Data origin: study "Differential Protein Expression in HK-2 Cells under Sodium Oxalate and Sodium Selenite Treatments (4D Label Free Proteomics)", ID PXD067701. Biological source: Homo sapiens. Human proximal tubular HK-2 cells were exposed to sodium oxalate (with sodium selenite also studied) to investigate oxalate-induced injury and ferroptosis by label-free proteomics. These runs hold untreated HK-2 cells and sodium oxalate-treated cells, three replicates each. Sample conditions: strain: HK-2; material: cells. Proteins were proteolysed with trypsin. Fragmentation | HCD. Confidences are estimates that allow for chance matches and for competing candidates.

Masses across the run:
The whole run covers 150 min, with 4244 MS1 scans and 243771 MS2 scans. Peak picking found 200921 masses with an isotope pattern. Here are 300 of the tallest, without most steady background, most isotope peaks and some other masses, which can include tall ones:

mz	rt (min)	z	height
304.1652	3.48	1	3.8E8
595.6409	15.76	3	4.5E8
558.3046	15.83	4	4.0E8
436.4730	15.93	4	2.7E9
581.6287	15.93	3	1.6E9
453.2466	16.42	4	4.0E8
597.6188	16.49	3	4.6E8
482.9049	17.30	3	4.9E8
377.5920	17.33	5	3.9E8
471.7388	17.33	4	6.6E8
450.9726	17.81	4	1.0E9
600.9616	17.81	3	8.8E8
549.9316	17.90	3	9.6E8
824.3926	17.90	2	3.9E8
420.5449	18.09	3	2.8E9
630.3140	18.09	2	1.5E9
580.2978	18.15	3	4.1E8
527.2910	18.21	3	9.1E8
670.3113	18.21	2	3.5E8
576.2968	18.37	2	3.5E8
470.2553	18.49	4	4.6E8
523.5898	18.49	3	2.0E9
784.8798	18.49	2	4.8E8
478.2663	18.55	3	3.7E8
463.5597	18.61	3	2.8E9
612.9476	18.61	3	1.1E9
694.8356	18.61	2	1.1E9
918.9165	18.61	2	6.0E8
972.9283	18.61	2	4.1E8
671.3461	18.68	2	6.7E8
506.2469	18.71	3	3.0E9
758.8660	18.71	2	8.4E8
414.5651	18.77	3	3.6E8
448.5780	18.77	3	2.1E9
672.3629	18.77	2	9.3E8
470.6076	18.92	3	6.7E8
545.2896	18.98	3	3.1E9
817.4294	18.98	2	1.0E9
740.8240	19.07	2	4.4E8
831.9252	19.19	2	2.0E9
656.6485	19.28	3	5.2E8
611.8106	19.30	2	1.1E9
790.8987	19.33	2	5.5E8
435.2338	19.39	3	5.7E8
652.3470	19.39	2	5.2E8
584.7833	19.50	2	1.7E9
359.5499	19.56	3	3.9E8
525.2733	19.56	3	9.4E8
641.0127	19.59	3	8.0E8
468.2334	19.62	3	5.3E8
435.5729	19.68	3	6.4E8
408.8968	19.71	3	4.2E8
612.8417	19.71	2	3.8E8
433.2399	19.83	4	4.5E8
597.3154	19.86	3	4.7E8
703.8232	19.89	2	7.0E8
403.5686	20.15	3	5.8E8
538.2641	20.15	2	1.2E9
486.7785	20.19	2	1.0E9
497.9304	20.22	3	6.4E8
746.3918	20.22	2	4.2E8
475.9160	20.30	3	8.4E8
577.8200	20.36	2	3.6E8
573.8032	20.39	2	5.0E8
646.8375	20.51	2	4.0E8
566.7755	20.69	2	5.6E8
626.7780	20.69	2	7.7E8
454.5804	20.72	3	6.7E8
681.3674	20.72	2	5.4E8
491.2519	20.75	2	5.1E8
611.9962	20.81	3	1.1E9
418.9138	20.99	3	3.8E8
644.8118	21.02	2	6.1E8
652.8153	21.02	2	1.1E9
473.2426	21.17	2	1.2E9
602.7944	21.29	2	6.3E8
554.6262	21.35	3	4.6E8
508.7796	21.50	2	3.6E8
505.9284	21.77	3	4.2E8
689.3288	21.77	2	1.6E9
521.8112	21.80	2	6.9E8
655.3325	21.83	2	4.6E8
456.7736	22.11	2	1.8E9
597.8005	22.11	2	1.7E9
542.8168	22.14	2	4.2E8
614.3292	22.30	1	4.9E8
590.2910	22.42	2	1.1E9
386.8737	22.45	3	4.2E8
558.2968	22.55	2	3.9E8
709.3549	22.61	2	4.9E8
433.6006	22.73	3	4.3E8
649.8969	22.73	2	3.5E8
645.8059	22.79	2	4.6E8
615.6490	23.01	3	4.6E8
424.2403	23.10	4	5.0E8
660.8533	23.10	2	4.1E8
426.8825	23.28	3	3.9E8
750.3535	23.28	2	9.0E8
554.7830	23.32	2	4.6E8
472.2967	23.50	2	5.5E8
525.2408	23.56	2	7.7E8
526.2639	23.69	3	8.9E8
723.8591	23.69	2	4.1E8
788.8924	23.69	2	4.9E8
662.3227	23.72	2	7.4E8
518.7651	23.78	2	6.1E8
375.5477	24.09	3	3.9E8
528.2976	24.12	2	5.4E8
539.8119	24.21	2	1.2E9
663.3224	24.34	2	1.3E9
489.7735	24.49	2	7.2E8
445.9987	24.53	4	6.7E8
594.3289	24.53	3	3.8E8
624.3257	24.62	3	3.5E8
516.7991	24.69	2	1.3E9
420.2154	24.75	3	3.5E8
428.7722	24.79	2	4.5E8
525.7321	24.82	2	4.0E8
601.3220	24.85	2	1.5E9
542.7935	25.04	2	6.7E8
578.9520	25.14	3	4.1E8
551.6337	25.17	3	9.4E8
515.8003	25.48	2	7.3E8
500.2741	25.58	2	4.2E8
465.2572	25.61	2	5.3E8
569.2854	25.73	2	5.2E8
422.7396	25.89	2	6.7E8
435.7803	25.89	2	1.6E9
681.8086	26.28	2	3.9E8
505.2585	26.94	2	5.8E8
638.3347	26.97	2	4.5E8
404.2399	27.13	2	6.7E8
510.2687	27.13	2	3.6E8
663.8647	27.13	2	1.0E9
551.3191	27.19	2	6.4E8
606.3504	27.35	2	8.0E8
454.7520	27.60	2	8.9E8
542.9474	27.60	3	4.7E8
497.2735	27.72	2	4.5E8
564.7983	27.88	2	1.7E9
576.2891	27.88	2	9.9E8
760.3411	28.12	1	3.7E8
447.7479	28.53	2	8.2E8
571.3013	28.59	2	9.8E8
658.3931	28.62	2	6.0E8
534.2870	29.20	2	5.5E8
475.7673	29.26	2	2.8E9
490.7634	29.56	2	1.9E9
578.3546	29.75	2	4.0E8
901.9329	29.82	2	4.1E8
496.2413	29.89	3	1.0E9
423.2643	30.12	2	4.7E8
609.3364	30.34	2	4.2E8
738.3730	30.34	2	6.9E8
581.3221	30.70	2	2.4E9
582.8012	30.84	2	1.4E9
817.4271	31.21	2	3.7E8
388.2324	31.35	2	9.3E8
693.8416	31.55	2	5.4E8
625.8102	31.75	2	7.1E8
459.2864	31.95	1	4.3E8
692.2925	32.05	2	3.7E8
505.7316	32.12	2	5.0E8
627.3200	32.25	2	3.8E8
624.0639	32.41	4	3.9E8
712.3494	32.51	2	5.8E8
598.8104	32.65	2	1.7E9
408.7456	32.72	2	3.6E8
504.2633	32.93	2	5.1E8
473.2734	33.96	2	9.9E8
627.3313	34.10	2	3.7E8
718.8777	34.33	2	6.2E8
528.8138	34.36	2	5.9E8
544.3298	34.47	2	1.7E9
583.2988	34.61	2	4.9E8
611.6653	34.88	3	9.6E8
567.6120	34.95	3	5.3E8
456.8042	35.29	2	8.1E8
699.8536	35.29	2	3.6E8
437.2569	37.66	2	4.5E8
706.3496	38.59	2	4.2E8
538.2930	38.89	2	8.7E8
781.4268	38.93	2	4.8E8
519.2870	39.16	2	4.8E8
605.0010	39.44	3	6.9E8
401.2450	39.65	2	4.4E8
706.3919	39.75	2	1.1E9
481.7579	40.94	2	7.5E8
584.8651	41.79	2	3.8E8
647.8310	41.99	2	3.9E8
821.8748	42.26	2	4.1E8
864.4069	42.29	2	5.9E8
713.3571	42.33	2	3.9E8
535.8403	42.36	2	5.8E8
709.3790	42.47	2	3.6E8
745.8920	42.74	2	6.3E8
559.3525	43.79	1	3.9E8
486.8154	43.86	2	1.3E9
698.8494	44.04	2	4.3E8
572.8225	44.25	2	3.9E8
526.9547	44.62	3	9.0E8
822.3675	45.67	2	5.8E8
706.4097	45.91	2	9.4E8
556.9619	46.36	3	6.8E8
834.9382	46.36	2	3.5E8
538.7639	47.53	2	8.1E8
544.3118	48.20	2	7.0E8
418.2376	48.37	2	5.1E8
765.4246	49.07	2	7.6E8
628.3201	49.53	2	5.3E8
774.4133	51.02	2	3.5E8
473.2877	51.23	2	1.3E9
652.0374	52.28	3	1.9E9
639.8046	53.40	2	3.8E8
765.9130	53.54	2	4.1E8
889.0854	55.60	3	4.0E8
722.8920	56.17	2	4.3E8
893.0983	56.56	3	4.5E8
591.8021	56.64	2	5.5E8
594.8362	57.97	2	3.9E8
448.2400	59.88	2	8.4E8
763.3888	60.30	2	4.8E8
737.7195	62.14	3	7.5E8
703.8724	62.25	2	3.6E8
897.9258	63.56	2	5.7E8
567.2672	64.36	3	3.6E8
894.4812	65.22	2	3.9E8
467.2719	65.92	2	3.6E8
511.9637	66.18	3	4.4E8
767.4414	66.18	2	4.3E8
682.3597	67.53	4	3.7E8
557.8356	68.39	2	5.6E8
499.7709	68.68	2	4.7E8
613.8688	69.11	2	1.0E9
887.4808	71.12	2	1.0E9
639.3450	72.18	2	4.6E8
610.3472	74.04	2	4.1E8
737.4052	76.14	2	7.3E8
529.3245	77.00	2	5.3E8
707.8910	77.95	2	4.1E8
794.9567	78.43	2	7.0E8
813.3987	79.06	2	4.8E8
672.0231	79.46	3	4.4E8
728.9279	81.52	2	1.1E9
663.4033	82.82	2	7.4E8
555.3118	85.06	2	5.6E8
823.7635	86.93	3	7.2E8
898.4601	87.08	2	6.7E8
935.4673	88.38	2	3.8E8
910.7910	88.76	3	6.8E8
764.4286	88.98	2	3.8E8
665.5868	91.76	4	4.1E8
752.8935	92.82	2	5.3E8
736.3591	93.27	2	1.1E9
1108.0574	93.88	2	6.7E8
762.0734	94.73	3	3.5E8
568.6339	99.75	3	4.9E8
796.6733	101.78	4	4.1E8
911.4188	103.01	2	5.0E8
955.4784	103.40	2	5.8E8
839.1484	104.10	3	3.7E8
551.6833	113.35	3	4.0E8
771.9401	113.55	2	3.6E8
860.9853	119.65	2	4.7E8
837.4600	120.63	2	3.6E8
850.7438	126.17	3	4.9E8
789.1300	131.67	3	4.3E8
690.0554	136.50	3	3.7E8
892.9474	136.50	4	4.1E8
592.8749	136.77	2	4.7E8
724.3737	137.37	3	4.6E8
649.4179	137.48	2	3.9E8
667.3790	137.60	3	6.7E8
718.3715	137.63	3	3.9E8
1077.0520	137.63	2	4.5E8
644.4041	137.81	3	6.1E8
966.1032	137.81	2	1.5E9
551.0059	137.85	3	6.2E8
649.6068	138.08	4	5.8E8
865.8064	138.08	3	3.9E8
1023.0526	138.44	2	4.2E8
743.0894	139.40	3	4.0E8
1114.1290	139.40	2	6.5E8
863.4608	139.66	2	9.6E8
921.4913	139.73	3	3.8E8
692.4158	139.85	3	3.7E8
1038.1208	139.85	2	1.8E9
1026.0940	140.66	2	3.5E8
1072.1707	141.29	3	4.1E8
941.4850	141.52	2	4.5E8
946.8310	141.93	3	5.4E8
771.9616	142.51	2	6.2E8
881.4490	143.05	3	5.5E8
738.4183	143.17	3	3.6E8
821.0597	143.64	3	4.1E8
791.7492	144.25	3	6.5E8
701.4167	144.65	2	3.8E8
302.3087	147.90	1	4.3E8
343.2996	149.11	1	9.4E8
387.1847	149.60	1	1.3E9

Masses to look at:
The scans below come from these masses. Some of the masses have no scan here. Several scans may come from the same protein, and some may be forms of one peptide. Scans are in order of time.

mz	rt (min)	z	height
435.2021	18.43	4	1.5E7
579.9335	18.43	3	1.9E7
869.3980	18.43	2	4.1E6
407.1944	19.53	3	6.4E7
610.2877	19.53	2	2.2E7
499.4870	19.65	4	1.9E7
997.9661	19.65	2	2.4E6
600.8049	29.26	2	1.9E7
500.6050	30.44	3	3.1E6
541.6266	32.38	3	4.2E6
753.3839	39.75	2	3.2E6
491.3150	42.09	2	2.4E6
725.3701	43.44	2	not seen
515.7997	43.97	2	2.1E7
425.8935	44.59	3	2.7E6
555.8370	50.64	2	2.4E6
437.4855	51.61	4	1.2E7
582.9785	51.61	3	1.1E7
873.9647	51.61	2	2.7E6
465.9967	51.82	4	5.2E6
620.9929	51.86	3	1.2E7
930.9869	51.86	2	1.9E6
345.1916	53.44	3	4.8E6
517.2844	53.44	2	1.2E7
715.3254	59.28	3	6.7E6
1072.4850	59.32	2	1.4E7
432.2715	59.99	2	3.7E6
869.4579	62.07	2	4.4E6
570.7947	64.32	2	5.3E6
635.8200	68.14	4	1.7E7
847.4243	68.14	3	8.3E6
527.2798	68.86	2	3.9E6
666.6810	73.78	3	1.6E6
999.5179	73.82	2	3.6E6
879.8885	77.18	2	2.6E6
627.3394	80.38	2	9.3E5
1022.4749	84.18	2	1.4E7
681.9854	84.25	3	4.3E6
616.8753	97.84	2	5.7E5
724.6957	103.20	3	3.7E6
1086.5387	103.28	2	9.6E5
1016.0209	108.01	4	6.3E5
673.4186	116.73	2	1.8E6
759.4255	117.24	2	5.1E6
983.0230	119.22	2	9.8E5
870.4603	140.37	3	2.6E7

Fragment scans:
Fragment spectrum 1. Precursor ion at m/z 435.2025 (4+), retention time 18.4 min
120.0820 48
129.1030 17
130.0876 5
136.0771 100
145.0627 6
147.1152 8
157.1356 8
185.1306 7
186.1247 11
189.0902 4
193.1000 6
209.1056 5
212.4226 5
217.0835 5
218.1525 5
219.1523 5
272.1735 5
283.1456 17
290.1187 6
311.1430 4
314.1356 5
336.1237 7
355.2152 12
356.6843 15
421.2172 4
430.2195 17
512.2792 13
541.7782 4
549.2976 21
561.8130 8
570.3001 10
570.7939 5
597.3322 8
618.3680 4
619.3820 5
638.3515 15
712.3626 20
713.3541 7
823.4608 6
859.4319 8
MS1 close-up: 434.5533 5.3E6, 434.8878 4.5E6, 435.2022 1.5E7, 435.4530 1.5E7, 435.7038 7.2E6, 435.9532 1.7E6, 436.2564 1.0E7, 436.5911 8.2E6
Assigned peaks:
147.1152 y1
218.1525 y2
355.2152 y3
549.2976 y5
712.3626 y6
356.6843 y6^2
859.4319 y7
430.2195 y7^2
336.1237 b3
129.1030 y1-H2O
130.0876 y1-NH3
145.0627 a2
189.0902 int SE-CO
209.1056 int HA
217.0835 int SE
283.1456 int FY-CO
311.1430 int FY
120.0820 imm. F
136.0771 imm. Y
Best match: DGYSENNVFYGHHAK
Posterior probability: 99%
Other contenders: none

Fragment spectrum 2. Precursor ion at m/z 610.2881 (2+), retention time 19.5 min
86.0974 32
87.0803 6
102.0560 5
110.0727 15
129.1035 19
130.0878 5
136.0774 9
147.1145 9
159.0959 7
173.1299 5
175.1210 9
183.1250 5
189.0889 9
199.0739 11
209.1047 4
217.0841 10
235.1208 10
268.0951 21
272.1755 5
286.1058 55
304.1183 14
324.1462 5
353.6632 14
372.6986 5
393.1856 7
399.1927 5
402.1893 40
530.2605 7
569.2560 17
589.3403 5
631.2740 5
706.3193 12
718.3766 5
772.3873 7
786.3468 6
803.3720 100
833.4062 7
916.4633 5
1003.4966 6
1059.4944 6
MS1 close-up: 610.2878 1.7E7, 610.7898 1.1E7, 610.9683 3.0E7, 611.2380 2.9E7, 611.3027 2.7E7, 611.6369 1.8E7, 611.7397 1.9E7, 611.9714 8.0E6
Assigned peaks:
175.1210 y1
569.2560 y4
706.3193 y5
353.6632 y5^2
803.3720 y6
402.1893 y6^2
916.4633 y7
1003.4966 y8
217.0841 b2
304.1183 b3
786.3468 y6-NH3
393.1856 y6-H2O^2
199.0739 b2-H2O
286.1058 b3-H2O
399.1927 b4-H2O
189.0889 a2
235.1208 int PH
86.0974 imm. L/I
110.0727 imm. H
Best match: DTSLPHSC[+57.0215]FR
Posterior probability: 99%
Other contenders: none

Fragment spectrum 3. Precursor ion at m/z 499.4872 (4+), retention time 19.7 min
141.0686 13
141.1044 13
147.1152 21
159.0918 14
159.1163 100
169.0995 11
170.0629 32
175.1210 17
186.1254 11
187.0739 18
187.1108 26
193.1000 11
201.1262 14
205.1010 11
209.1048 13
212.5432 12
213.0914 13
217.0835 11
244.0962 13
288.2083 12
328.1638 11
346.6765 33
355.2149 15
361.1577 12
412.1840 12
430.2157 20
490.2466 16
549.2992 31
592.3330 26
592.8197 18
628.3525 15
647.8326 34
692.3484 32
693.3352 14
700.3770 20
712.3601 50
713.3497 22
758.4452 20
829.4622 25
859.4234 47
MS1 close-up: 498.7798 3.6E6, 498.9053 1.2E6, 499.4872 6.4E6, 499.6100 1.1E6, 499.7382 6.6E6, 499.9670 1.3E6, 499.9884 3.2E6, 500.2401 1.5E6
Relative to scan 1, this peptide measures about 257.14 Da heavier. Shared peaks include that scan's y1, y3, y5, y6, y7 and y7^2.
Assigned peaks:
147.1152 y1
355.2149 y3
549.2992 y5
712.3601 y6
859.4234 y7
430.2157 y7^2
187.1108 b2
201.1262 y2-NH3
693.3352 y12-NH3^2
169.0995 b2-H2O
412.1840 b5-H2O
159.1163 a2
244.0962 int ADG
Best match: SVADGYSENNVFYGHHAK
Posterior probability: 90%
Other contenders: none

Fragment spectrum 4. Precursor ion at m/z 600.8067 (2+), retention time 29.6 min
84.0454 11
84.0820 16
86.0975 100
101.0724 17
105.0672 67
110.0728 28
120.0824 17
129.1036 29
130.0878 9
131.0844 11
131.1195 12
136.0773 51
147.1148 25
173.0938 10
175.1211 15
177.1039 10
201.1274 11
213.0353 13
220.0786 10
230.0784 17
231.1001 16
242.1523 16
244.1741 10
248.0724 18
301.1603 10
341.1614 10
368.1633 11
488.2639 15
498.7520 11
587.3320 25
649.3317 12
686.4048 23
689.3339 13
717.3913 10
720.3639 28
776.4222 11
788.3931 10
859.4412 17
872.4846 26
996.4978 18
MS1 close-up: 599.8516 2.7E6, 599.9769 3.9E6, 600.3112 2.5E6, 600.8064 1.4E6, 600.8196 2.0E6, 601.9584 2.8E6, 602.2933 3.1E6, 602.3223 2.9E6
Assigned peaks:
147.1148 y1
649.3317 y7
720.3639 y8
996.4978 y10
498.7520 y10^2
368.1633 b3
129.1036 y1-H2O
130.0878 y1-NH3
177.1039 a2
84.0820 imm. K-NH3
86.0975 imm. L/I
120.0824 imm. F
136.0773 imm. Y
Best match: GFYIASGDVSGK
Posterior probability: 60%
Other contenders: none

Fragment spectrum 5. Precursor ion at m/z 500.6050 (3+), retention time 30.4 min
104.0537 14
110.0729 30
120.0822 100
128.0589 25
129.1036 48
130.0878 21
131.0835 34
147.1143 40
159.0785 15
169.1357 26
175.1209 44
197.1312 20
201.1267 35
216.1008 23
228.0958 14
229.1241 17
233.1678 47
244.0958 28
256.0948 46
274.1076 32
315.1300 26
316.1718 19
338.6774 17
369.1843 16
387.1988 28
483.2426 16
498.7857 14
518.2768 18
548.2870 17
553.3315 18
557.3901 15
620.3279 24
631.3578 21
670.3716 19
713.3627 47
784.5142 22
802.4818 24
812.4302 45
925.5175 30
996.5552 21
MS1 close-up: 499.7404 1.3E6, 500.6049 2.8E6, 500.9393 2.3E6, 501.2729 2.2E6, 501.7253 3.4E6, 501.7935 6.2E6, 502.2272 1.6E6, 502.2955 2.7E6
Assigned peaks:
175.1209 y1
553.3315 y4
713.3627 y5
812.4302 y6
925.5175 y7
996.5552 y8
498.7857 y8^2
620.3279 y10^2
670.3716 b6-H2O
233.1678 a2
110.0729 imm. H
120.0822 imm. F
Best match: IFNEALVC[+57.0215]HQIR
Posterior probability: 99%
Other contenders: none

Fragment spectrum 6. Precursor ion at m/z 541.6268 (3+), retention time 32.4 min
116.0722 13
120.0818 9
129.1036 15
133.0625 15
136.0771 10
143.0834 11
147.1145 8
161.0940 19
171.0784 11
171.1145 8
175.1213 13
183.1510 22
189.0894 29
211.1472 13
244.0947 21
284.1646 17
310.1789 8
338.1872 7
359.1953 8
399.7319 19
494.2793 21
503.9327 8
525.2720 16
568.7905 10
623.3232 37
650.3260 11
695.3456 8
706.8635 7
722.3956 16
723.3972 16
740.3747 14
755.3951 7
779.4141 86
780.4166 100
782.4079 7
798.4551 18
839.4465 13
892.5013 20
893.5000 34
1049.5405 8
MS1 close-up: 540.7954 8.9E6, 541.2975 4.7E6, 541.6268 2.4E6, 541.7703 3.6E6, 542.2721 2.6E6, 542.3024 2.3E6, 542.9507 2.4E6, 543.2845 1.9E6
Assigned peaks:
175.1213 y1
338.1872 y2
695.3456 y5
1049.5405 y8
525.2720 y8^2
568.7905 y9^2
650.3260 y10^2
706.8635 y11^2
755.3951 y12^2
503.9327 y12^3
211.1472 b2
183.1510 a2
136.0771 imm. Y
Best match: LPIYSPEKVEEYR
Posterior probability: 99%
Other contenders: none

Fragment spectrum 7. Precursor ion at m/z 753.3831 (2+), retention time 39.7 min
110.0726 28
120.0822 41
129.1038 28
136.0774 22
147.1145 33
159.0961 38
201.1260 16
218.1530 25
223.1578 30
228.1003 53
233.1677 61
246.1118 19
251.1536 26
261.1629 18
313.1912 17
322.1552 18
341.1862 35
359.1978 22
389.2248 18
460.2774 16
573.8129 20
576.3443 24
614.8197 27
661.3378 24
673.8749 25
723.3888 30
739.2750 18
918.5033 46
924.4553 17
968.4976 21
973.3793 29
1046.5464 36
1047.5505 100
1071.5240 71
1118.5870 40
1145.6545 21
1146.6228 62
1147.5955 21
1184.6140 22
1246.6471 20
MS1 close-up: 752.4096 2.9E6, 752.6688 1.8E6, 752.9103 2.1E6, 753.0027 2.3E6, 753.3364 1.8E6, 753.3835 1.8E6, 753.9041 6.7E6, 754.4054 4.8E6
Assigned peaks:
924.4553 y8
1071.5240 y9
1184.6140 y10
661.3378 y11^2
322.1552 b3
968.4976 b9
110.0726 imm. H
120.0822 imm. F
136.0774 imm. Y
Best match: SPHIFALSDEAYR
Posterior probability: 80%
Other contenders: none

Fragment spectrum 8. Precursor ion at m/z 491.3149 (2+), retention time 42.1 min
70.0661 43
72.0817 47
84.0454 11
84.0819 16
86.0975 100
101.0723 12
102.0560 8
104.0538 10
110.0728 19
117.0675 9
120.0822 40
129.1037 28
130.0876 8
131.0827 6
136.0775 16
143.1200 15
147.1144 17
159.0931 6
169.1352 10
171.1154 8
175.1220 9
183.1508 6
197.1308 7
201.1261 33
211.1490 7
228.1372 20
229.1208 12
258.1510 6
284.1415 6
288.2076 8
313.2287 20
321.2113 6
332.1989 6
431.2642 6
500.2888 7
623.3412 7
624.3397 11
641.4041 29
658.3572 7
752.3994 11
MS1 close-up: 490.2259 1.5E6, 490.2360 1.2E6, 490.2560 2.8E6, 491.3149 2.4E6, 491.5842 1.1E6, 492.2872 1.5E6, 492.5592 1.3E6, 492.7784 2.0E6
Assigned peaks:
147.1144 y1
332.1989 y3
431.2642 y4
641.4041 y6
321.2113 y6^2
171.1154 b2
228.1372 b3
129.1037 y1-H2O
130.0876 y1-NH3
143.1200 a2
70.0661 imm. P
72.0817 imm. V
84.0819 imm. K-NH3
86.0975 imm. L/I
Best match: LGGIPIVANK
Posterior probability: 99%
Other contenders: none

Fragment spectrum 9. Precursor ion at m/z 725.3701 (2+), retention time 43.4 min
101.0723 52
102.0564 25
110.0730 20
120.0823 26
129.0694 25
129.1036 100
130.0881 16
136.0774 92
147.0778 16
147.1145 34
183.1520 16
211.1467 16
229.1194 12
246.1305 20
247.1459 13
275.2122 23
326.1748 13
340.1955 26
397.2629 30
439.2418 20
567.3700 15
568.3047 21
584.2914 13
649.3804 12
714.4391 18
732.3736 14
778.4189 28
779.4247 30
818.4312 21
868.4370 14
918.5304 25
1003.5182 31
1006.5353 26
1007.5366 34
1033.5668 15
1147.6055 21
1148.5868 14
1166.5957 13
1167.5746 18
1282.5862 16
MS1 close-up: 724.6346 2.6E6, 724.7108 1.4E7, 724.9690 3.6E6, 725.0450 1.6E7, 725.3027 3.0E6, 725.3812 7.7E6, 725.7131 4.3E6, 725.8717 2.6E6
Assigned peaks:
147.1145 y1
397.2629 y3
567.3700 y5
714.4391 y6
918.5304 y8
1033.5668 y9
1147.6055 y10
129.1036 y1-H2O
130.0881 y1-NH3
147.0778 a2
101.0723 imm. Q
110.0730 imm. H
120.0823 imm. F
Best match: SSQNDGFFAVHLK
Posterior probability: 99%
Other contenders: none

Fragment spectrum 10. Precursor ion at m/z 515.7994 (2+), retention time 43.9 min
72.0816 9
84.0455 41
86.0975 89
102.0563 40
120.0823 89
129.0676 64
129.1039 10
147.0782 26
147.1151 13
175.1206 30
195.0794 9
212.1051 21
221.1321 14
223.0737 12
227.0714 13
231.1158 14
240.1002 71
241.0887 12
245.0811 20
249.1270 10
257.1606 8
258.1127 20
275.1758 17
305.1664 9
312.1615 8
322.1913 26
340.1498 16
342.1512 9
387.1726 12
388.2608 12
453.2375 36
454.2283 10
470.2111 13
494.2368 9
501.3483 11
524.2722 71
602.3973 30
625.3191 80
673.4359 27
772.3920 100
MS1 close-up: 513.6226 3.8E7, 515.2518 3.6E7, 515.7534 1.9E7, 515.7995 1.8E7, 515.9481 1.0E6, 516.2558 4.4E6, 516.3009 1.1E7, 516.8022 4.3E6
Assigned peaks:
147.1151 y1
275.1758 y2
388.2608 y3
501.3483 y4
602.3973 y5
673.4359 y6
245.0811 b2
129.1039 y1-H2O
227.0714 b2-H2O
102.0563 a1
84.0455 imm. E-H2O
86.0975 imm. L/I
Best match: EDLATLIQK
Posterior probability: 98%
Other contenders: none

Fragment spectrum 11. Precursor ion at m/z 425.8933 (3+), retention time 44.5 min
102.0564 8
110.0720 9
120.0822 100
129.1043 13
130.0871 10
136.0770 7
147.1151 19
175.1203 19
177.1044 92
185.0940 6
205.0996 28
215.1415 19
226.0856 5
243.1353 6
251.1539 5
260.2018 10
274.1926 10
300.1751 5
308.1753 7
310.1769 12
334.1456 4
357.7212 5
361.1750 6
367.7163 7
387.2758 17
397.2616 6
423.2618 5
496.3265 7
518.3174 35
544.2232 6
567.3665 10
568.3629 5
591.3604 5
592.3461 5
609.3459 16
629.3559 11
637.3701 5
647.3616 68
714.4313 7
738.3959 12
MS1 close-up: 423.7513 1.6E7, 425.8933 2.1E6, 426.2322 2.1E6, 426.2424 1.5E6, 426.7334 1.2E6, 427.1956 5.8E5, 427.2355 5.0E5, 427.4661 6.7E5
Compared with scan 9, this peptide measures about 174.07 Da lighter. Recurring here: that scan's y1, y3, y5 and y6.
Assigned peaks:
147.1151 y1
260.2018 y2
397.2616 y3
496.3265 y4
567.3665 y5
714.4313 y6
357.7212 y6^2
129.1043 y1-H2O
130.0871 y1-NH3
226.0856 b2-NH3
544.2232 b5-H2O
308.1753 int AVH
110.0720 imm. H
120.0822 imm. F
Best match: QNDGFFAVHLK
Posterior probability: 99%
Other contenders: none

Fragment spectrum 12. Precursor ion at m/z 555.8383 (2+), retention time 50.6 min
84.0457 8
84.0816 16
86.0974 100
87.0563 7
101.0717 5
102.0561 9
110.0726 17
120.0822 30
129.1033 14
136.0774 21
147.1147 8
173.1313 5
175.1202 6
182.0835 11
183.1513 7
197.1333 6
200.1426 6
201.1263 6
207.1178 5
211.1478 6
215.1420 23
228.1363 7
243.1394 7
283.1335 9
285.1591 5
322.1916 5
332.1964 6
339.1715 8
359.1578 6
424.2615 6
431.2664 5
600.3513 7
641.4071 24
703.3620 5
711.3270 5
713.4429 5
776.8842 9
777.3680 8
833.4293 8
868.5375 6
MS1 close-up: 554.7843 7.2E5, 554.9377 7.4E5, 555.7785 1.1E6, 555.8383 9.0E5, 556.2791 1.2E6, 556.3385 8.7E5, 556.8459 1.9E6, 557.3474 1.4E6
Compared with scan 8, the neutral mass is about 129.05 Da heavier. Recurring here: that scan's y1, y3, y4 and y6.
Assigned peaks:
147.1147 y1
332.1964 y3
431.2664 y4
641.4071 y6
868.5375 y9
243.1394 b2
129.1033 y1-H2O
339.1715 b4-H2O
102.0561 a1
215.1420 a2
183.1513 int IP-CO
211.1478 int IP
228.1363 int LGG
285.1591 int VAN
84.0457 imm. E-H2O
84.0816 imm. K-NH3
86.0974 imm. L/I
87.0563 imm. N
Best match: ELGGIPIVANK
Posterior probability: 99%
Other contenders: none

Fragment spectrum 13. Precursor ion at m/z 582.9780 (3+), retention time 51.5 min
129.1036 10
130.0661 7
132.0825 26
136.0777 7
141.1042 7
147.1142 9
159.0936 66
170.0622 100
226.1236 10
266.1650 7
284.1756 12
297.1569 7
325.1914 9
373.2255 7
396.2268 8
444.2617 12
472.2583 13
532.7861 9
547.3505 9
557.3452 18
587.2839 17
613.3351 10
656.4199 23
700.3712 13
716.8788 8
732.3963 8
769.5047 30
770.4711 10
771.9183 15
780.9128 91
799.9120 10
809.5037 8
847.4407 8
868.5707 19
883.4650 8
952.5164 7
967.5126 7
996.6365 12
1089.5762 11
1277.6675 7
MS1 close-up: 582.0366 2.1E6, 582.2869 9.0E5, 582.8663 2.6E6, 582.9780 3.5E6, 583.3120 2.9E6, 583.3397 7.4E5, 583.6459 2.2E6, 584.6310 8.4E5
Assigned peaks:
147.1142 y1
284.1756 y2
472.2583 y4
587.2839 y5
700.3712 y6
847.4407 y7
732.3963 y12^2
780.9128 y13^2
129.1036 y1-H2O
266.1650 y2-H2O
771.9183 y13-H2O^2
883.4650 b7-NH3
136.0777 imm. Y
159.0936 imm. W
Best match: WPSRPYLFLDSTHK
Posterior probability: 99%
Other contenders: none

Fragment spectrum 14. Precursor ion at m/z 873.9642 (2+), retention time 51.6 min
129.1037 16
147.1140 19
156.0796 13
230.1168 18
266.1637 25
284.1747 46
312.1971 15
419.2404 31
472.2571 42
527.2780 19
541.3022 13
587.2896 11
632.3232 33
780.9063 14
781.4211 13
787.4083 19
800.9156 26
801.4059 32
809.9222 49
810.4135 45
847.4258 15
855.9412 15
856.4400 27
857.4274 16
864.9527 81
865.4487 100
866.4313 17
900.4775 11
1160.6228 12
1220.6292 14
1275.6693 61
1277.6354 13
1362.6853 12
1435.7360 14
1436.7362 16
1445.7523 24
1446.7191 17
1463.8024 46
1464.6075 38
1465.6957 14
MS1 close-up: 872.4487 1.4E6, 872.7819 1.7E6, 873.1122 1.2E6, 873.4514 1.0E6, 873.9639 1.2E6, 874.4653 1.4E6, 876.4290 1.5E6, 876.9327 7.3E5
The same neutral mass as scan 13, in a different charge state and at about the same time. The peaks in common include that scan's y1, y2, y4, y5, y7 and y13^2.
Assigned peaks:
147.1140 y1
284.1747 y2
472.2571 y4
587.2896 y5
847.4258 y7
1220.6292 y10
1463.8024 y12
780.9063 y13^2
527.2780 b4
787.4083 b6
900.4775 b7
1160.6228 b9
1275.6693 b10
1362.6853 b11
800.9156 b13^2
129.1037 y1-H2O
266.1637 y2-H2O
1445.7523 y12-H2O
1446.7191 b12-NH3
864.9527 prec-H2O^2
865.4487 prec-NH3^2
Best match: WPSRPYLFLDSTHK
Posterior probability: 99%
Other contenders: none

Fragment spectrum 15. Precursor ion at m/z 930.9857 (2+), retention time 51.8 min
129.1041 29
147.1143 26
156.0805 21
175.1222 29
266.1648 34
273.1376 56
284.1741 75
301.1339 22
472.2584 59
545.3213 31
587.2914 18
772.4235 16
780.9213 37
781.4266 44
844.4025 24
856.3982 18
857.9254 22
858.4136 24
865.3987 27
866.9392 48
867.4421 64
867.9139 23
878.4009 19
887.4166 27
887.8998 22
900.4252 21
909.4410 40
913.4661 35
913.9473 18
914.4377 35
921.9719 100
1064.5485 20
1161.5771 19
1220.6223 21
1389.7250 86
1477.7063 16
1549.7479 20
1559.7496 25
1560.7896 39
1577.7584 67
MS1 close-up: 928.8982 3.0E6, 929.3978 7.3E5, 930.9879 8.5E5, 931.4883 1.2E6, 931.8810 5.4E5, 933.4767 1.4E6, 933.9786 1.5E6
Compared with scan 14, the neutral mass is about 114.04 Da heavier. Shared peaks include that scan's y1, y2, y4, y5, y10 and y13^2. Moved by the same mass, divided by the ion's charge: scan 14's b10 to 1389.7250 (b11 here), b13^2 to 857.9254 (b14^2 here).
Assigned peaks:
147.1143 y1
284.1741 y2
472.2584 y4
587.2914 y5
1220.6223 y10
1560.7896 y13
780.9213 y13^2
301.1339 b2
1161.5771 b9
1389.7250 b11
1577.7584 b13
857.9254 b14^2
129.1041 y1-H2O
266.1648 y2-H2O
1559.7496 b13-H2O
273.1376 a2
921.9719 prec-H2O^2
781.4266 y13^2 M+1
Best match: NWPSRPYLFLDSTHK
Posterior probability: 90%
Other contenders: none

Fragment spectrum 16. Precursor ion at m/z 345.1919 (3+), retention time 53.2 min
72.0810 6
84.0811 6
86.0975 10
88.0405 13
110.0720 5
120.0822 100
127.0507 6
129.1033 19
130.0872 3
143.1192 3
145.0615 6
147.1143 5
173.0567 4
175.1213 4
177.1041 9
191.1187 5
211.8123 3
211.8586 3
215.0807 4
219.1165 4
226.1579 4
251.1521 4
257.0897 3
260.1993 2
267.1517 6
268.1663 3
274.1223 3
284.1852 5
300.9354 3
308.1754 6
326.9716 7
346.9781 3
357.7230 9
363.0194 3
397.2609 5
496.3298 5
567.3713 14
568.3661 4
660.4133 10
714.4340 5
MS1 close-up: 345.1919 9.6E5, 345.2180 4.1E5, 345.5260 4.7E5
Compared with scan 11, the neutral mass is about 242.10 Da lighter. Recurring here: scan 11's y1, y2, y3, y4, y5, y6 and y6^2.
Assigned peaks:
147.1143 y1
260.1993 y2
397.2609 y3
496.3298 y4
567.3713 y5
284.1852 y5^2
714.4340 y6
357.7230 y6^2
173.0567 b2
129.1033 y1-H2O
130.0872 y1-NH3
88.0405 a1
145.0615 a2
191.1187 int FA-CO
219.1165 int FA
251.1521 int HL
308.1754 int AVH
72.0810 imm. V
84.0811 imm. K-NH3
86.0975 imm. L/I
110.0720 imm. H
120.0822 imm. F
Best match: DGFFAVHLK
Posterior probability: 99%
Other contenders: none

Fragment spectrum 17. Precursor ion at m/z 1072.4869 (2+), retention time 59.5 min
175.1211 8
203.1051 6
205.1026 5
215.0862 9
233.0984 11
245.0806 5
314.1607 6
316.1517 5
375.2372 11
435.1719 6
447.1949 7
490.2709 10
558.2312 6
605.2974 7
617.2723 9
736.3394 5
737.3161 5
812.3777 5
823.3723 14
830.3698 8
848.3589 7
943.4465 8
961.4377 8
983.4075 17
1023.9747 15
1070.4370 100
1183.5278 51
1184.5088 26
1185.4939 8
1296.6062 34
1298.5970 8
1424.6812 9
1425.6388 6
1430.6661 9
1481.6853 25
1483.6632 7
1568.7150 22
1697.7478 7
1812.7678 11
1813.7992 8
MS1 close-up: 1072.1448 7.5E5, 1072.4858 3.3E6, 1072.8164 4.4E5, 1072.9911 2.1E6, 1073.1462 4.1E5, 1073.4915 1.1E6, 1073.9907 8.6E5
Assigned peaks:
175.1211 y1
375.2372 y3
490.2709 y4
605.2974 y5
736.3394 y6
823.3723 y7
983.4075 y8
1070.4370 y9
1183.5278 y10
1296.6062 y11
1424.6812 y12
1481.6853 y13
1568.7150 y14
1697.7478 y15
1812.7678 y16
233.0984 b2
447.1949 b4
848.3589 b8
961.4377 b9
215.0862 b2-H2O
314.1607 b3-H2O
558.2312 b5-H2O
943.4465 b9-H2O
205.1026 a2
245.0806 int DE
316.1517 int TVD
Best match: MTVDESGQLISC[+57.0215]SMDDTVR
Posterior probability: 99%
Other contenders: none

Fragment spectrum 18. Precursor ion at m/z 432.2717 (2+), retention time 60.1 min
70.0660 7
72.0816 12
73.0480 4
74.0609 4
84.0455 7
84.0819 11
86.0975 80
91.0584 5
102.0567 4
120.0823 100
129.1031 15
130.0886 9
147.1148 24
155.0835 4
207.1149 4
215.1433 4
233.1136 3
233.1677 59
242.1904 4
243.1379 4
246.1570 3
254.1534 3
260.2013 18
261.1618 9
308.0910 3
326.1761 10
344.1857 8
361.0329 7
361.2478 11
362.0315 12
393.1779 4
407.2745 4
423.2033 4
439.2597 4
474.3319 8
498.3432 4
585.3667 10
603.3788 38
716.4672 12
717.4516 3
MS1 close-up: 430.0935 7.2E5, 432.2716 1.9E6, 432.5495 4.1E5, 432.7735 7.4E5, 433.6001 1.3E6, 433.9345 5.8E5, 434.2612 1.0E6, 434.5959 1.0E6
Assigned peaks:
147.1148 y1
260.2013 y2
361.2478 y3
474.3319 y4
603.3788 y5
716.4672 y6
261.1618 b2
129.1031 y1-H2O
130.0886 y1-NH3
242.1904 y2-H2O
585.3667 y5-H2O
233.1677 a2
215.1433 int LT
243.1379 int IE
326.1761 int ELT-H2O
344.1857 int ELT
74.0609 imm. T
84.0455 imm. E-H2O
84.0819 imm. K-NH3
86.0975 imm. L/I
102.0567 imm. E
120.0823 imm. F
Best match: FIELTLK
Posterior probability: 99%
Other contenders: none

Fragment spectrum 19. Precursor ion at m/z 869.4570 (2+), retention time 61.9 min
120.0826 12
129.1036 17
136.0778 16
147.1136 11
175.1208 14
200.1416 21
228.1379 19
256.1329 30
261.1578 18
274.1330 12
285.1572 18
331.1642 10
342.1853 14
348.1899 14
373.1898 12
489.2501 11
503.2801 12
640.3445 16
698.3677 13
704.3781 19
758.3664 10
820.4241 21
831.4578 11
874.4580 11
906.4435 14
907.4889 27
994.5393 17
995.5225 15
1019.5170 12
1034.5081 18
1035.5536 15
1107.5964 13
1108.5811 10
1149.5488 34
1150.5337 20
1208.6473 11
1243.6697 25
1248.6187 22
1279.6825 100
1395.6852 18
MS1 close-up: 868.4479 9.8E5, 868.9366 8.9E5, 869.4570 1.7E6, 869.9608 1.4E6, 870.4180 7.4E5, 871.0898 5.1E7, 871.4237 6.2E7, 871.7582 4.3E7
Assigned peaks:
147.1136 y1
261.1578 y2
503.2801 y4
907.4889 y8
1035.5536 y9
1279.6825 y11
640.3445 y11^2
704.3781 y12^2
331.1642 b4
129.1036 y1-H2O
256.1329 b3-H2O
285.1572 int VGQ
373.1898 int QPF
120.0826 imm. F
136.0778 imm. Y
Best match: SSVGQPFQGAYLEINK
Posterior probability: 90%
Other contenders: none

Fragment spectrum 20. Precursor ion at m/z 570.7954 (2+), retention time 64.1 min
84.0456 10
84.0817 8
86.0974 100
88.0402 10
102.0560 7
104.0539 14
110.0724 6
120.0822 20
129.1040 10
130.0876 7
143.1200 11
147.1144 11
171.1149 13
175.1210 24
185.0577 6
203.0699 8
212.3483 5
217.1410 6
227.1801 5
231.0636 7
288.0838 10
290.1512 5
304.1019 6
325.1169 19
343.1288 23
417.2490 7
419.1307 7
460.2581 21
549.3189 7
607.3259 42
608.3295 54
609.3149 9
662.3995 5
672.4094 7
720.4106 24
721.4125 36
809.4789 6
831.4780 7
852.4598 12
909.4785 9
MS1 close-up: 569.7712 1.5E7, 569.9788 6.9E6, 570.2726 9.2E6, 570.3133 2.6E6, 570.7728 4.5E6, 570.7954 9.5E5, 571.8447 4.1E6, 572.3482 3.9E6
Assigned peaks:
175.1210 y1
549.3189 y4
662.3995 y5
809.4789 y6
203.0699 b2
185.0577 b2-H2O
84.0456 imm. E-H2O
86.0974 imm. L/I
88.0402 imm. D
102.0560 imm. E
120.0822 imm. F
Best match: SDEFLVQFR
Posterior probability: 85%
Other contenders: none

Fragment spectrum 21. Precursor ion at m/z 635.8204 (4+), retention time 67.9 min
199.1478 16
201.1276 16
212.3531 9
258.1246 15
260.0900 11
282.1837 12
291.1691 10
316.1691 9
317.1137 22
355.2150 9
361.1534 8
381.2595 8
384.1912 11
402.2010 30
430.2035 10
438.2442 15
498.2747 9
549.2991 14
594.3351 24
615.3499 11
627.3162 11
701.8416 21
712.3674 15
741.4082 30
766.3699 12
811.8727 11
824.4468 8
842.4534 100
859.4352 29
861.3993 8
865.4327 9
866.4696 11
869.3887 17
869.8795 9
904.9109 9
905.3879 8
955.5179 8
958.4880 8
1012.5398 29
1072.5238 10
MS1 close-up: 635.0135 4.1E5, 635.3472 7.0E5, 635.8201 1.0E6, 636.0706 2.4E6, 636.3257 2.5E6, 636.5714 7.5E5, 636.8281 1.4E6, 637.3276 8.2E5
Against scan 3, the neutral mass is about 545.33 Da heavier. The peaks in common include scan 3's y3, y5, y6 and y7.
Assigned peaks:
355.2150 y3
549.2991 y5
712.3674 y6
859.4352 y7
958.4880 y8
1072.5238 y9
701.8416 y12^2
811.8727 y14^2
869.3887 y15^2
904.9109 y16^2
199.1478 b2
201.1276 y2-NH3
282.1837 b3-H2O
381.2595 b4-H2O
615.3499 b6-H2O
Best match: VVTVFSVADGYSENNVFYGHHAK
Posterior probability: 90%
Other contenders: none
Further peaks fit a co-eluting peptide: SGDGITFGVFGSK/2 at m/z 636.33, with b3 260.0900, y3 291.1691, b4 317.1137, y6 594.3351, y8 842.4534

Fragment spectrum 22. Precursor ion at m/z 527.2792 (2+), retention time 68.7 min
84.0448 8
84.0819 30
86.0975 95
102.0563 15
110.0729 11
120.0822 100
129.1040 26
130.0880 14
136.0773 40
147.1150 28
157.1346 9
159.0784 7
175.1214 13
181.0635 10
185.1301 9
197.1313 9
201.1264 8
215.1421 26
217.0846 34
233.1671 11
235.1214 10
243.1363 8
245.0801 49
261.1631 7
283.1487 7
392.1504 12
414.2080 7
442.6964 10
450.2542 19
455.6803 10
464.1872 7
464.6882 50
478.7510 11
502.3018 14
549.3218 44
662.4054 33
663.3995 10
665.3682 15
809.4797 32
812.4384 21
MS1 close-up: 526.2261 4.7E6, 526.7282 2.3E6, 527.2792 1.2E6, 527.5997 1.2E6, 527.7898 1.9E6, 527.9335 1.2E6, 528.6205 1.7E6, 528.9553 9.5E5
Relative to scan 20, this peptide measures about 87.03 Da lighter. The peaks in common include scan 20's y1, y4, y5 and y6.
Assigned peaks:
175.1214 y1
450.2542 y3
549.3218 y4
662.4054 y5
809.4797 y6
245.0801 b2
392.1504 b3
217.0846 a2
233.1671 int FL-CO
261.1631 int FL
84.0448 imm. E-H2O
86.0975 imm. L/I
102.0563 imm. E
120.0822 imm. F
Best match: DEFLVQFR
Posterior probability: 99%
Other contenders: none

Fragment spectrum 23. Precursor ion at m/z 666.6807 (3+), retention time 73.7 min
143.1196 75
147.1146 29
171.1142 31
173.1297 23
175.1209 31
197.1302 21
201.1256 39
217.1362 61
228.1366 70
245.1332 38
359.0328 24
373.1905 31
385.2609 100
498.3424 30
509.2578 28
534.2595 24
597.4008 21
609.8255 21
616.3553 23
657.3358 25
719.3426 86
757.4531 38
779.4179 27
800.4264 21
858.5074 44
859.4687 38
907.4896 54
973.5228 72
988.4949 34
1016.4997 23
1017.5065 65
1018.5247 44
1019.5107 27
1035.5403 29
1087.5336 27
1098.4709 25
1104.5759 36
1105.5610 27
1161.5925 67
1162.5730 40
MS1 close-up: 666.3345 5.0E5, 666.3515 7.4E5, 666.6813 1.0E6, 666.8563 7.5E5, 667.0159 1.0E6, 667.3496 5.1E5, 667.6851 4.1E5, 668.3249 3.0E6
Against scan 19, this peptide measures about 260.12 Da heavier. Recurring here: that scan's y1, y8 and y9.
Assigned peaks:
147.1146 y1
616.3553 y5
779.4179 y6
907.4896 y8
1035.5403 y9
534.2595 b5
719.3426 b7
1018.5247 y9-NH3
373.1905 int QPF
Best match: YPSSVGQPFQGAYLEINK
Posterior probability: 90%
Other contenders: none

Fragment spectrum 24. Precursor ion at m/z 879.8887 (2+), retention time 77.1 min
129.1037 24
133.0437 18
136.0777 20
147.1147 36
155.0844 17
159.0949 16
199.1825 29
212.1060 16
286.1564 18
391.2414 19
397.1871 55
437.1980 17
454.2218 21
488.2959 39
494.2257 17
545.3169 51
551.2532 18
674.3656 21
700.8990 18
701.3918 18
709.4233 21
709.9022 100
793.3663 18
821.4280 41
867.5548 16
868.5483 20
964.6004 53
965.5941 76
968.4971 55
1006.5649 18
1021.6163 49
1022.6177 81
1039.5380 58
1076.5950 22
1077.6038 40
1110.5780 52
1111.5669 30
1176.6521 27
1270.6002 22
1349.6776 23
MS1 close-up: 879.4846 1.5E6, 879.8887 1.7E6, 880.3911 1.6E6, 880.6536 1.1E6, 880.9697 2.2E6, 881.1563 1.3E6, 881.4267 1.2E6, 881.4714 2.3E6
Assigned peaks:
147.1147 y1
391.2414 y3
488.2959 y4
545.3169 y5
674.3656 y6
821.4280 y7
968.4971 y8
1039.5380 y9
1110.5780 y10
1270.6002 y11
129.1037 y1-H2O
133.0437 imm. C(cam)
Best match: GSDDNC[+57.0215]AAFFEGPPFK
Posterior probability: 99%
Other contenders: none

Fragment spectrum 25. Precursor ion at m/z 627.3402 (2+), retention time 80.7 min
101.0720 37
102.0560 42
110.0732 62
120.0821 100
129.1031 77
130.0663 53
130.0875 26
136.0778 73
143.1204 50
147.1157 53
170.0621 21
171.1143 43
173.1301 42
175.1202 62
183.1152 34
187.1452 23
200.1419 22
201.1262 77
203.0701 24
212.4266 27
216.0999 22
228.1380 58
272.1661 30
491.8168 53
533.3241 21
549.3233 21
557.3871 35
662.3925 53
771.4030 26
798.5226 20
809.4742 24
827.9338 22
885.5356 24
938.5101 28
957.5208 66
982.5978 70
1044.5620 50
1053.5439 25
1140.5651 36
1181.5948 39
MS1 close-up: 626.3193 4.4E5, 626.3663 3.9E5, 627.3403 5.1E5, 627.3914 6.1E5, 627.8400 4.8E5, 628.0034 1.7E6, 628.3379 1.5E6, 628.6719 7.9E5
Against scan 20, this peptide measures about 113.09 Da heavier. Recurring here: scan 20's y1, y4, y5 and y6.
Assigned peaks:
175.1202 y1
549.3233 y4
662.3925 y5
809.4742 y6
938.5101 y7
1053.5439 y8
1140.5651 y9
201.1262 b2
183.1152 b2-H2O
173.1301 a2
101.0720 imm. Q
102.0560 imm. E
120.0821 imm. F
Best match: ISDEFLVQFR
Posterior probability: 99%
Other contenders: none

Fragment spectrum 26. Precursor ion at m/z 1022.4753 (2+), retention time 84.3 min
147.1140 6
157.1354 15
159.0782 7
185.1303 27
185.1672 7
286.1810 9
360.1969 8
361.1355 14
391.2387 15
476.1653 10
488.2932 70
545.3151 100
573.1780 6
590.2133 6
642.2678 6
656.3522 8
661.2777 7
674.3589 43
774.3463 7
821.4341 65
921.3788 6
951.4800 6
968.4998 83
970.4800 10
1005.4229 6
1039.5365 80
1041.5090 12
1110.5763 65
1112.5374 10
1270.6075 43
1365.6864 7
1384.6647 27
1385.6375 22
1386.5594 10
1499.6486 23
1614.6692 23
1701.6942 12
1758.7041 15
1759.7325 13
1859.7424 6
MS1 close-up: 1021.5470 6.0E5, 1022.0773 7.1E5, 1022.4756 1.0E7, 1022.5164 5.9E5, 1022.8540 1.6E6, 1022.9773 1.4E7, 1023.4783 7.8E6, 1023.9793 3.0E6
Compared with scan 24, the neutral mass is about 285.17 Da heavier. Recurring here: that scan's y4, y5, y6, y7, y8, y9, y10 and y11.
Assigned peaks:
147.1140 y1
391.2387 y3
488.2932 y4
545.3151 y5
674.3589 y6
821.4341 y7
968.4998 y8
1039.5365 y9
1110.5763 y10
1270.6075 y11
1384.6647 y12
185.1303 b2
286.1810 b3
656.3522 y6-H2O
951.4800 y8-NH3
157.1354 a2
159.0782 int TG
Best match: LATGSDDNC[+57.0215]AAFFEGPPFK
Posterior probability: 99%
Other contenders: none

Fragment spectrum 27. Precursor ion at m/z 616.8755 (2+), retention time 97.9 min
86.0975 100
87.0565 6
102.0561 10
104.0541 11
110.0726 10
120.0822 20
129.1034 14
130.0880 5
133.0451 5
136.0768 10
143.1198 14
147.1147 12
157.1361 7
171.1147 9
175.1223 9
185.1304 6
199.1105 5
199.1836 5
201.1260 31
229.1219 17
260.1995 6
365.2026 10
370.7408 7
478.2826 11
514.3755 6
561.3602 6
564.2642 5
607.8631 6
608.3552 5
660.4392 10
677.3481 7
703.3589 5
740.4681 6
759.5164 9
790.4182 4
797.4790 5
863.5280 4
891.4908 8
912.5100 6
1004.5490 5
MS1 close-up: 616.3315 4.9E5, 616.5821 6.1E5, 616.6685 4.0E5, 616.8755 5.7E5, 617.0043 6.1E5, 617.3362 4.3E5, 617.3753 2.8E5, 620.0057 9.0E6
Assigned peaks:
147.1147 y1
260.1995 y2
863.5280 y7
129.1034 y1-H2O
130.0880 y1-NH3
607.8631 prec-H2O^2
608.3552 prec-NH3^2
86.0975 imm. L/I
102.0561 imm. E
120.0822 imm. F
Best match: QQIFIELTLK
Posterior probability: 20%
Other contenders: QQLFIELTLK (prob. 20%)

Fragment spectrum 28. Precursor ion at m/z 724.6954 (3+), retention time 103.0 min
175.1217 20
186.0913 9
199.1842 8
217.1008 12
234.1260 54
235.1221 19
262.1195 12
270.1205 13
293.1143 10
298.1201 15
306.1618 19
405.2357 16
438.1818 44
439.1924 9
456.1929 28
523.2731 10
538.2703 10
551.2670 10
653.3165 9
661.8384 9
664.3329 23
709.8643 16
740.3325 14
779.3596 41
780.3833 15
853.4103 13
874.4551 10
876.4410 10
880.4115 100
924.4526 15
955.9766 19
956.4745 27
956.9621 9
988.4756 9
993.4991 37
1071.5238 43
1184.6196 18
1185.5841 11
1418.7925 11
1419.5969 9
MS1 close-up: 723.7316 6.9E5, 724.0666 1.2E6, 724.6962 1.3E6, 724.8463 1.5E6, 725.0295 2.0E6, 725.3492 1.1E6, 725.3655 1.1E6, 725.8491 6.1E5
Assigned peaks:
175.1217 y1
538.2703 y4
740.3325 y6
853.4103 y7
924.4526 y8
1071.5238 y9
1184.6196 y10
709.8643 y12^2
874.4551 y15^2
955.9766 y16^2
262.1195 b2
988.4756 b8
551.2670 b9^2
234.1260 a2
956.4745 y16^2 M+1
Best match: NFYELSPHIFALSDEAYR
Posterior probability: 90%
Other contenders: none

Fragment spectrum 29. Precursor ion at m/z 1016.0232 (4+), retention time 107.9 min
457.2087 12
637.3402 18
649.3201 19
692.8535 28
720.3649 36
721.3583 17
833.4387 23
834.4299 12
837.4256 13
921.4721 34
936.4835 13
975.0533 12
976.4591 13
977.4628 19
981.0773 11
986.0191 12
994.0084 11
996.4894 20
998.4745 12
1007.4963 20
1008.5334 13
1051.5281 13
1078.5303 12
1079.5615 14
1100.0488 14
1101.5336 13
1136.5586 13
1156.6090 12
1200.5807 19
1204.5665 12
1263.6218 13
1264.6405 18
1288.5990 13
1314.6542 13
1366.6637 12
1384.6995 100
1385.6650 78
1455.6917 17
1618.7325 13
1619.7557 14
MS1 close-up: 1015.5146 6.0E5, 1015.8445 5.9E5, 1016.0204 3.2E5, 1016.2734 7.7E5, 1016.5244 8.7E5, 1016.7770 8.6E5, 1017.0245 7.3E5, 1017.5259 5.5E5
Assigned peaks: no ion series assigned
Best match: none found

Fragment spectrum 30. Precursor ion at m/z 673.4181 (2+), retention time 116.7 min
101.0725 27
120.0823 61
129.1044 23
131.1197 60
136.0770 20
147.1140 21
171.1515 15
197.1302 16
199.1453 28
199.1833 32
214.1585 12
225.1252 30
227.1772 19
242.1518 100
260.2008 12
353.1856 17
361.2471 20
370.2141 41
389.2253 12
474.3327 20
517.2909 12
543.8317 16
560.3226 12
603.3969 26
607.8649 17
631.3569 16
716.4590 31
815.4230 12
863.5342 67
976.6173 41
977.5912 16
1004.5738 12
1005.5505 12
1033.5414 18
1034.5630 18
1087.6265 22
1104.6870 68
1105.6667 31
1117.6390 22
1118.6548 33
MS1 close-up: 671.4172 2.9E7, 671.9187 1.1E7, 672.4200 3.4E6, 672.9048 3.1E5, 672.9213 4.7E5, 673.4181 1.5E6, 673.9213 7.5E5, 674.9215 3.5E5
Assigned peaks:
147.1140 y1
260.2008 y2
361.2471 y3
474.3327 y4
716.4590 y6
863.5342 y7
976.6173 y8
1104.6870 y9
242.1518 b2
370.2141 b3
129.1044 y1-H2O
543.8317 y9-H2O^2
607.8649 y10-H2O^2
225.1252 b2-NH3
353.1856 b3-NH3
214.1585 a2
101.0725 imm. Q
120.0823 imm. F
Best match: LQQIFIELTLK
Posterior probability: 50%
Other contenders: LQQLFIELTLK (prob. 50%)

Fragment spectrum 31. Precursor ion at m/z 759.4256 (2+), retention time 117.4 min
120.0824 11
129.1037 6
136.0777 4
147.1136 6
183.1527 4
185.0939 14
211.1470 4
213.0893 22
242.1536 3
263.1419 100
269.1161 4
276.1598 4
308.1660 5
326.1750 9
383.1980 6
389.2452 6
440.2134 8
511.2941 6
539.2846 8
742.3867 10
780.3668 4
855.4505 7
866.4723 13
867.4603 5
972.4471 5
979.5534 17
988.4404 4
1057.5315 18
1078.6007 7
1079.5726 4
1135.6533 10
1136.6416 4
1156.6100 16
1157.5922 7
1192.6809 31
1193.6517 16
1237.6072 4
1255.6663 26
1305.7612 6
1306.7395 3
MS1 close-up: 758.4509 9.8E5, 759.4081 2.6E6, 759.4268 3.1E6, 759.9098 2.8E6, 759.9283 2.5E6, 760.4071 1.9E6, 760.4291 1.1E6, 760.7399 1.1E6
Assigned peaks:
147.1136 y1
276.1598 y2
389.2452 y3
866.4723 y7
979.5534 y8
1135.6533 y10
1192.6809 y11
1305.7612 y12
213.0893 b2
326.1750 b3
383.1980 b4
440.2134 b5
539.2846 b6
129.1037 y1-H2O
308.1660 b3-H2O
185.0939 a2
511.2941 a6
136.0777 imm. Y
Best match: DPLGGVISNYLLEK
Posterior probability: 99%
Other contenders: none

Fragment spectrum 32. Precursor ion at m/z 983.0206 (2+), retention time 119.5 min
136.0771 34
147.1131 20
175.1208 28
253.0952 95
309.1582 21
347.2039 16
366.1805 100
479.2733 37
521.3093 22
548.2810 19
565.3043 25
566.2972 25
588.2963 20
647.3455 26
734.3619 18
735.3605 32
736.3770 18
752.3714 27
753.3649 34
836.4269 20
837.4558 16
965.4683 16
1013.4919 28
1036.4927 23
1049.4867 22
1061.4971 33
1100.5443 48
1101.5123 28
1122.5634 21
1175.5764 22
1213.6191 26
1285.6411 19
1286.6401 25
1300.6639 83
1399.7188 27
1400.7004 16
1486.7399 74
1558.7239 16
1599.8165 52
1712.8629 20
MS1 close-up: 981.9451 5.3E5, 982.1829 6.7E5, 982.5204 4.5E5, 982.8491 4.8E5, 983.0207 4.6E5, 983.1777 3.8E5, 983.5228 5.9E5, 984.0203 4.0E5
Assigned peaks:
175.1208 y1
1013.4919 y8
1100.5443 y9
1213.6191 y10
1300.6639 y11
1486.7399 y13
1599.8165 y14
253.0952 b2
366.1805 b3
479.2733 b4
566.2972 b5
1399.7188 b13
735.3605 y13-NH3^2
548.2810 b5-H2O
647.3455 b6-H2O
136.0771 imm. Y
Best match: DHLLSVSLSGYINYLDR
Posterior probability: 99%
Other contenders: none

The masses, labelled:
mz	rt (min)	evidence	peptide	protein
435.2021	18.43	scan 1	DGYSENNVFYGHHAK	WDR1
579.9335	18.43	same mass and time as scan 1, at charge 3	DGYSENNVFYGHHAK	WDR1
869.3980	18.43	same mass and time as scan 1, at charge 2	DGYSENNVFYGHHAK	WDR1
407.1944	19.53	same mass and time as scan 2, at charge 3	DTSLPHSC[+57.0215]FR	MYO1B
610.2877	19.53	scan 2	DTSLPHSC[+57.0215]FR	MYO1B
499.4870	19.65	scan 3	SVADGYSENNVFYGHHAK	WDR1
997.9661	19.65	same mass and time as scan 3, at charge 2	SVADGYSENNVFYGHHAK	WDR1
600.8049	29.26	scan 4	GFYIASGDVSGK (uncertain)	WDR1, if the peptide is right
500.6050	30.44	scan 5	IFNEALVC[+57.0215]HQIR	MYO1B
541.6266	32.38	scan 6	LPIYSPEKVEEYR	MYO1B
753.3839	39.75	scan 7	SPHIFALSDEAYR (uncertain)	MYO1B, if the peptide is right
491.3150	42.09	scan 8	LGGIPIVANK	ARMC10
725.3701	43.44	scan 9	SSQNDGFFAVHLK	MYO1B
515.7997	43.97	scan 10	EDLATLIQK	MYO1B
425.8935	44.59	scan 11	QNDGFFAVHLK	MYO1B
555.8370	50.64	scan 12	ELGGIPIVANK	ARMC10
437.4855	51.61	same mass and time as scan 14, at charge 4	WPSRPYLFLDSTHK	MYO1B
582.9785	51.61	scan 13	WPSRPYLFLDSTHK	MYO1B
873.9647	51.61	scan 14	WPSRPYLFLDSTHK	MYO1B
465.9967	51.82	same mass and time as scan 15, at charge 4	NWPSRPYLFLDSTHK	MYO1B
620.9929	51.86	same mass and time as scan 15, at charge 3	NWPSRPYLFLDSTHK	MYO1B
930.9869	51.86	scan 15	NWPSRPYLFLDSTHK	MYO1B
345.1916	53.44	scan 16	DGFFAVHLK	MYO1B
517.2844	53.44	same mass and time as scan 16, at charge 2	DGFFAVHLK	MYO1B
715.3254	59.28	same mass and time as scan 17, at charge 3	MTVDESGQLISC[+57.0215]SMDDTVR	WDR1
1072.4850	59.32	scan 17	MTVDESGQLISC[+57.0215]SMDDTVR	WDR1
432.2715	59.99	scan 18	FIELTLK	MYO1B (or a close relative)
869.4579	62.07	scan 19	SSVGQPFQGAYLEINK	MYO1B
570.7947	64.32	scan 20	SDEFLVQFR	MYO1B
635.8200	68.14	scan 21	VVTVFSVADGYSENNVFYGHHAK	WDR1
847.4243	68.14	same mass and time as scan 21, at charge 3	VVTVFSVADGYSENNVFYGHHAK	WDR1
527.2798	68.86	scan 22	DEFLVQFR	MYO1B
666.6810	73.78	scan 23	YPSSVGQPFQGAYLEINK	MYO1B
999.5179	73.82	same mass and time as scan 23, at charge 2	YPSSVGQPFQGAYLEINK	MYO1B
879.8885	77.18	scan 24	GSDDNC[+57.0215]AAFFEGPPFK	WDR1
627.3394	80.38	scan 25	ISDEFLVQFR	MYO1B
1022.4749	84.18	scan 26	LATGSDDNC[+57.0215]AAFFEGPPFK	WDR1
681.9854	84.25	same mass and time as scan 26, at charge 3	LATGSDDNC[+57.0215]AAFFEGPPFK	WDR1
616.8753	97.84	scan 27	QQIFIELTLK (only a guess)	MYO1B (or a close relative), if the peptide is right
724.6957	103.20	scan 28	NFYELSPHIFALSDEAYR	MYO1B
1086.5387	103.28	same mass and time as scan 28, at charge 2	NFYELSPHIFALSDEAYR	MYO1B
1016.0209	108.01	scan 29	unknown	-
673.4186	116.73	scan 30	LQQIFIELTLK (I or L uncertain)	MYO1B (or a close relative)
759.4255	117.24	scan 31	DPLGGVISNYLLEK	MYO1B
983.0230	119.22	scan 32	DHLLSVSLSGYINYLDR	WDR1
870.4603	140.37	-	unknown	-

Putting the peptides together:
- Scans 1, 3, 17, 21, 24, 26 and 32: 7 peptides of WD repeat-containing protein 1 (WDR1, O75083). These scans cover residues 162-180, 290-306, 371-389 and 512-534 of its 606 residues. Scan 4 may belong here too.
- Scans 2, 5, 6, 9, 10, 11, 13, 14, 15, 16, 18, 19, 20, 22, 23, 25, 28, 30 and 31: 18 peptides of Unconventional myosin-Ib (MYO1B, O43795). These scans cover residues 61-73, 76-93, 179-192, 411-421, 502-511, 606-617, 705-713, 898-912, 955-972, 1040-1052 and 1093-1102 of its 1136 residues. 2 of the peptides could also come from a close relative. Scans 7 and 27 may belong here too.
- Scans 8 and 12: 2 peptides of Armadillo repeat-containing protein 10 (ARMC10, Q8N2F6). These scans cover residues 136-146 of its 343 residues.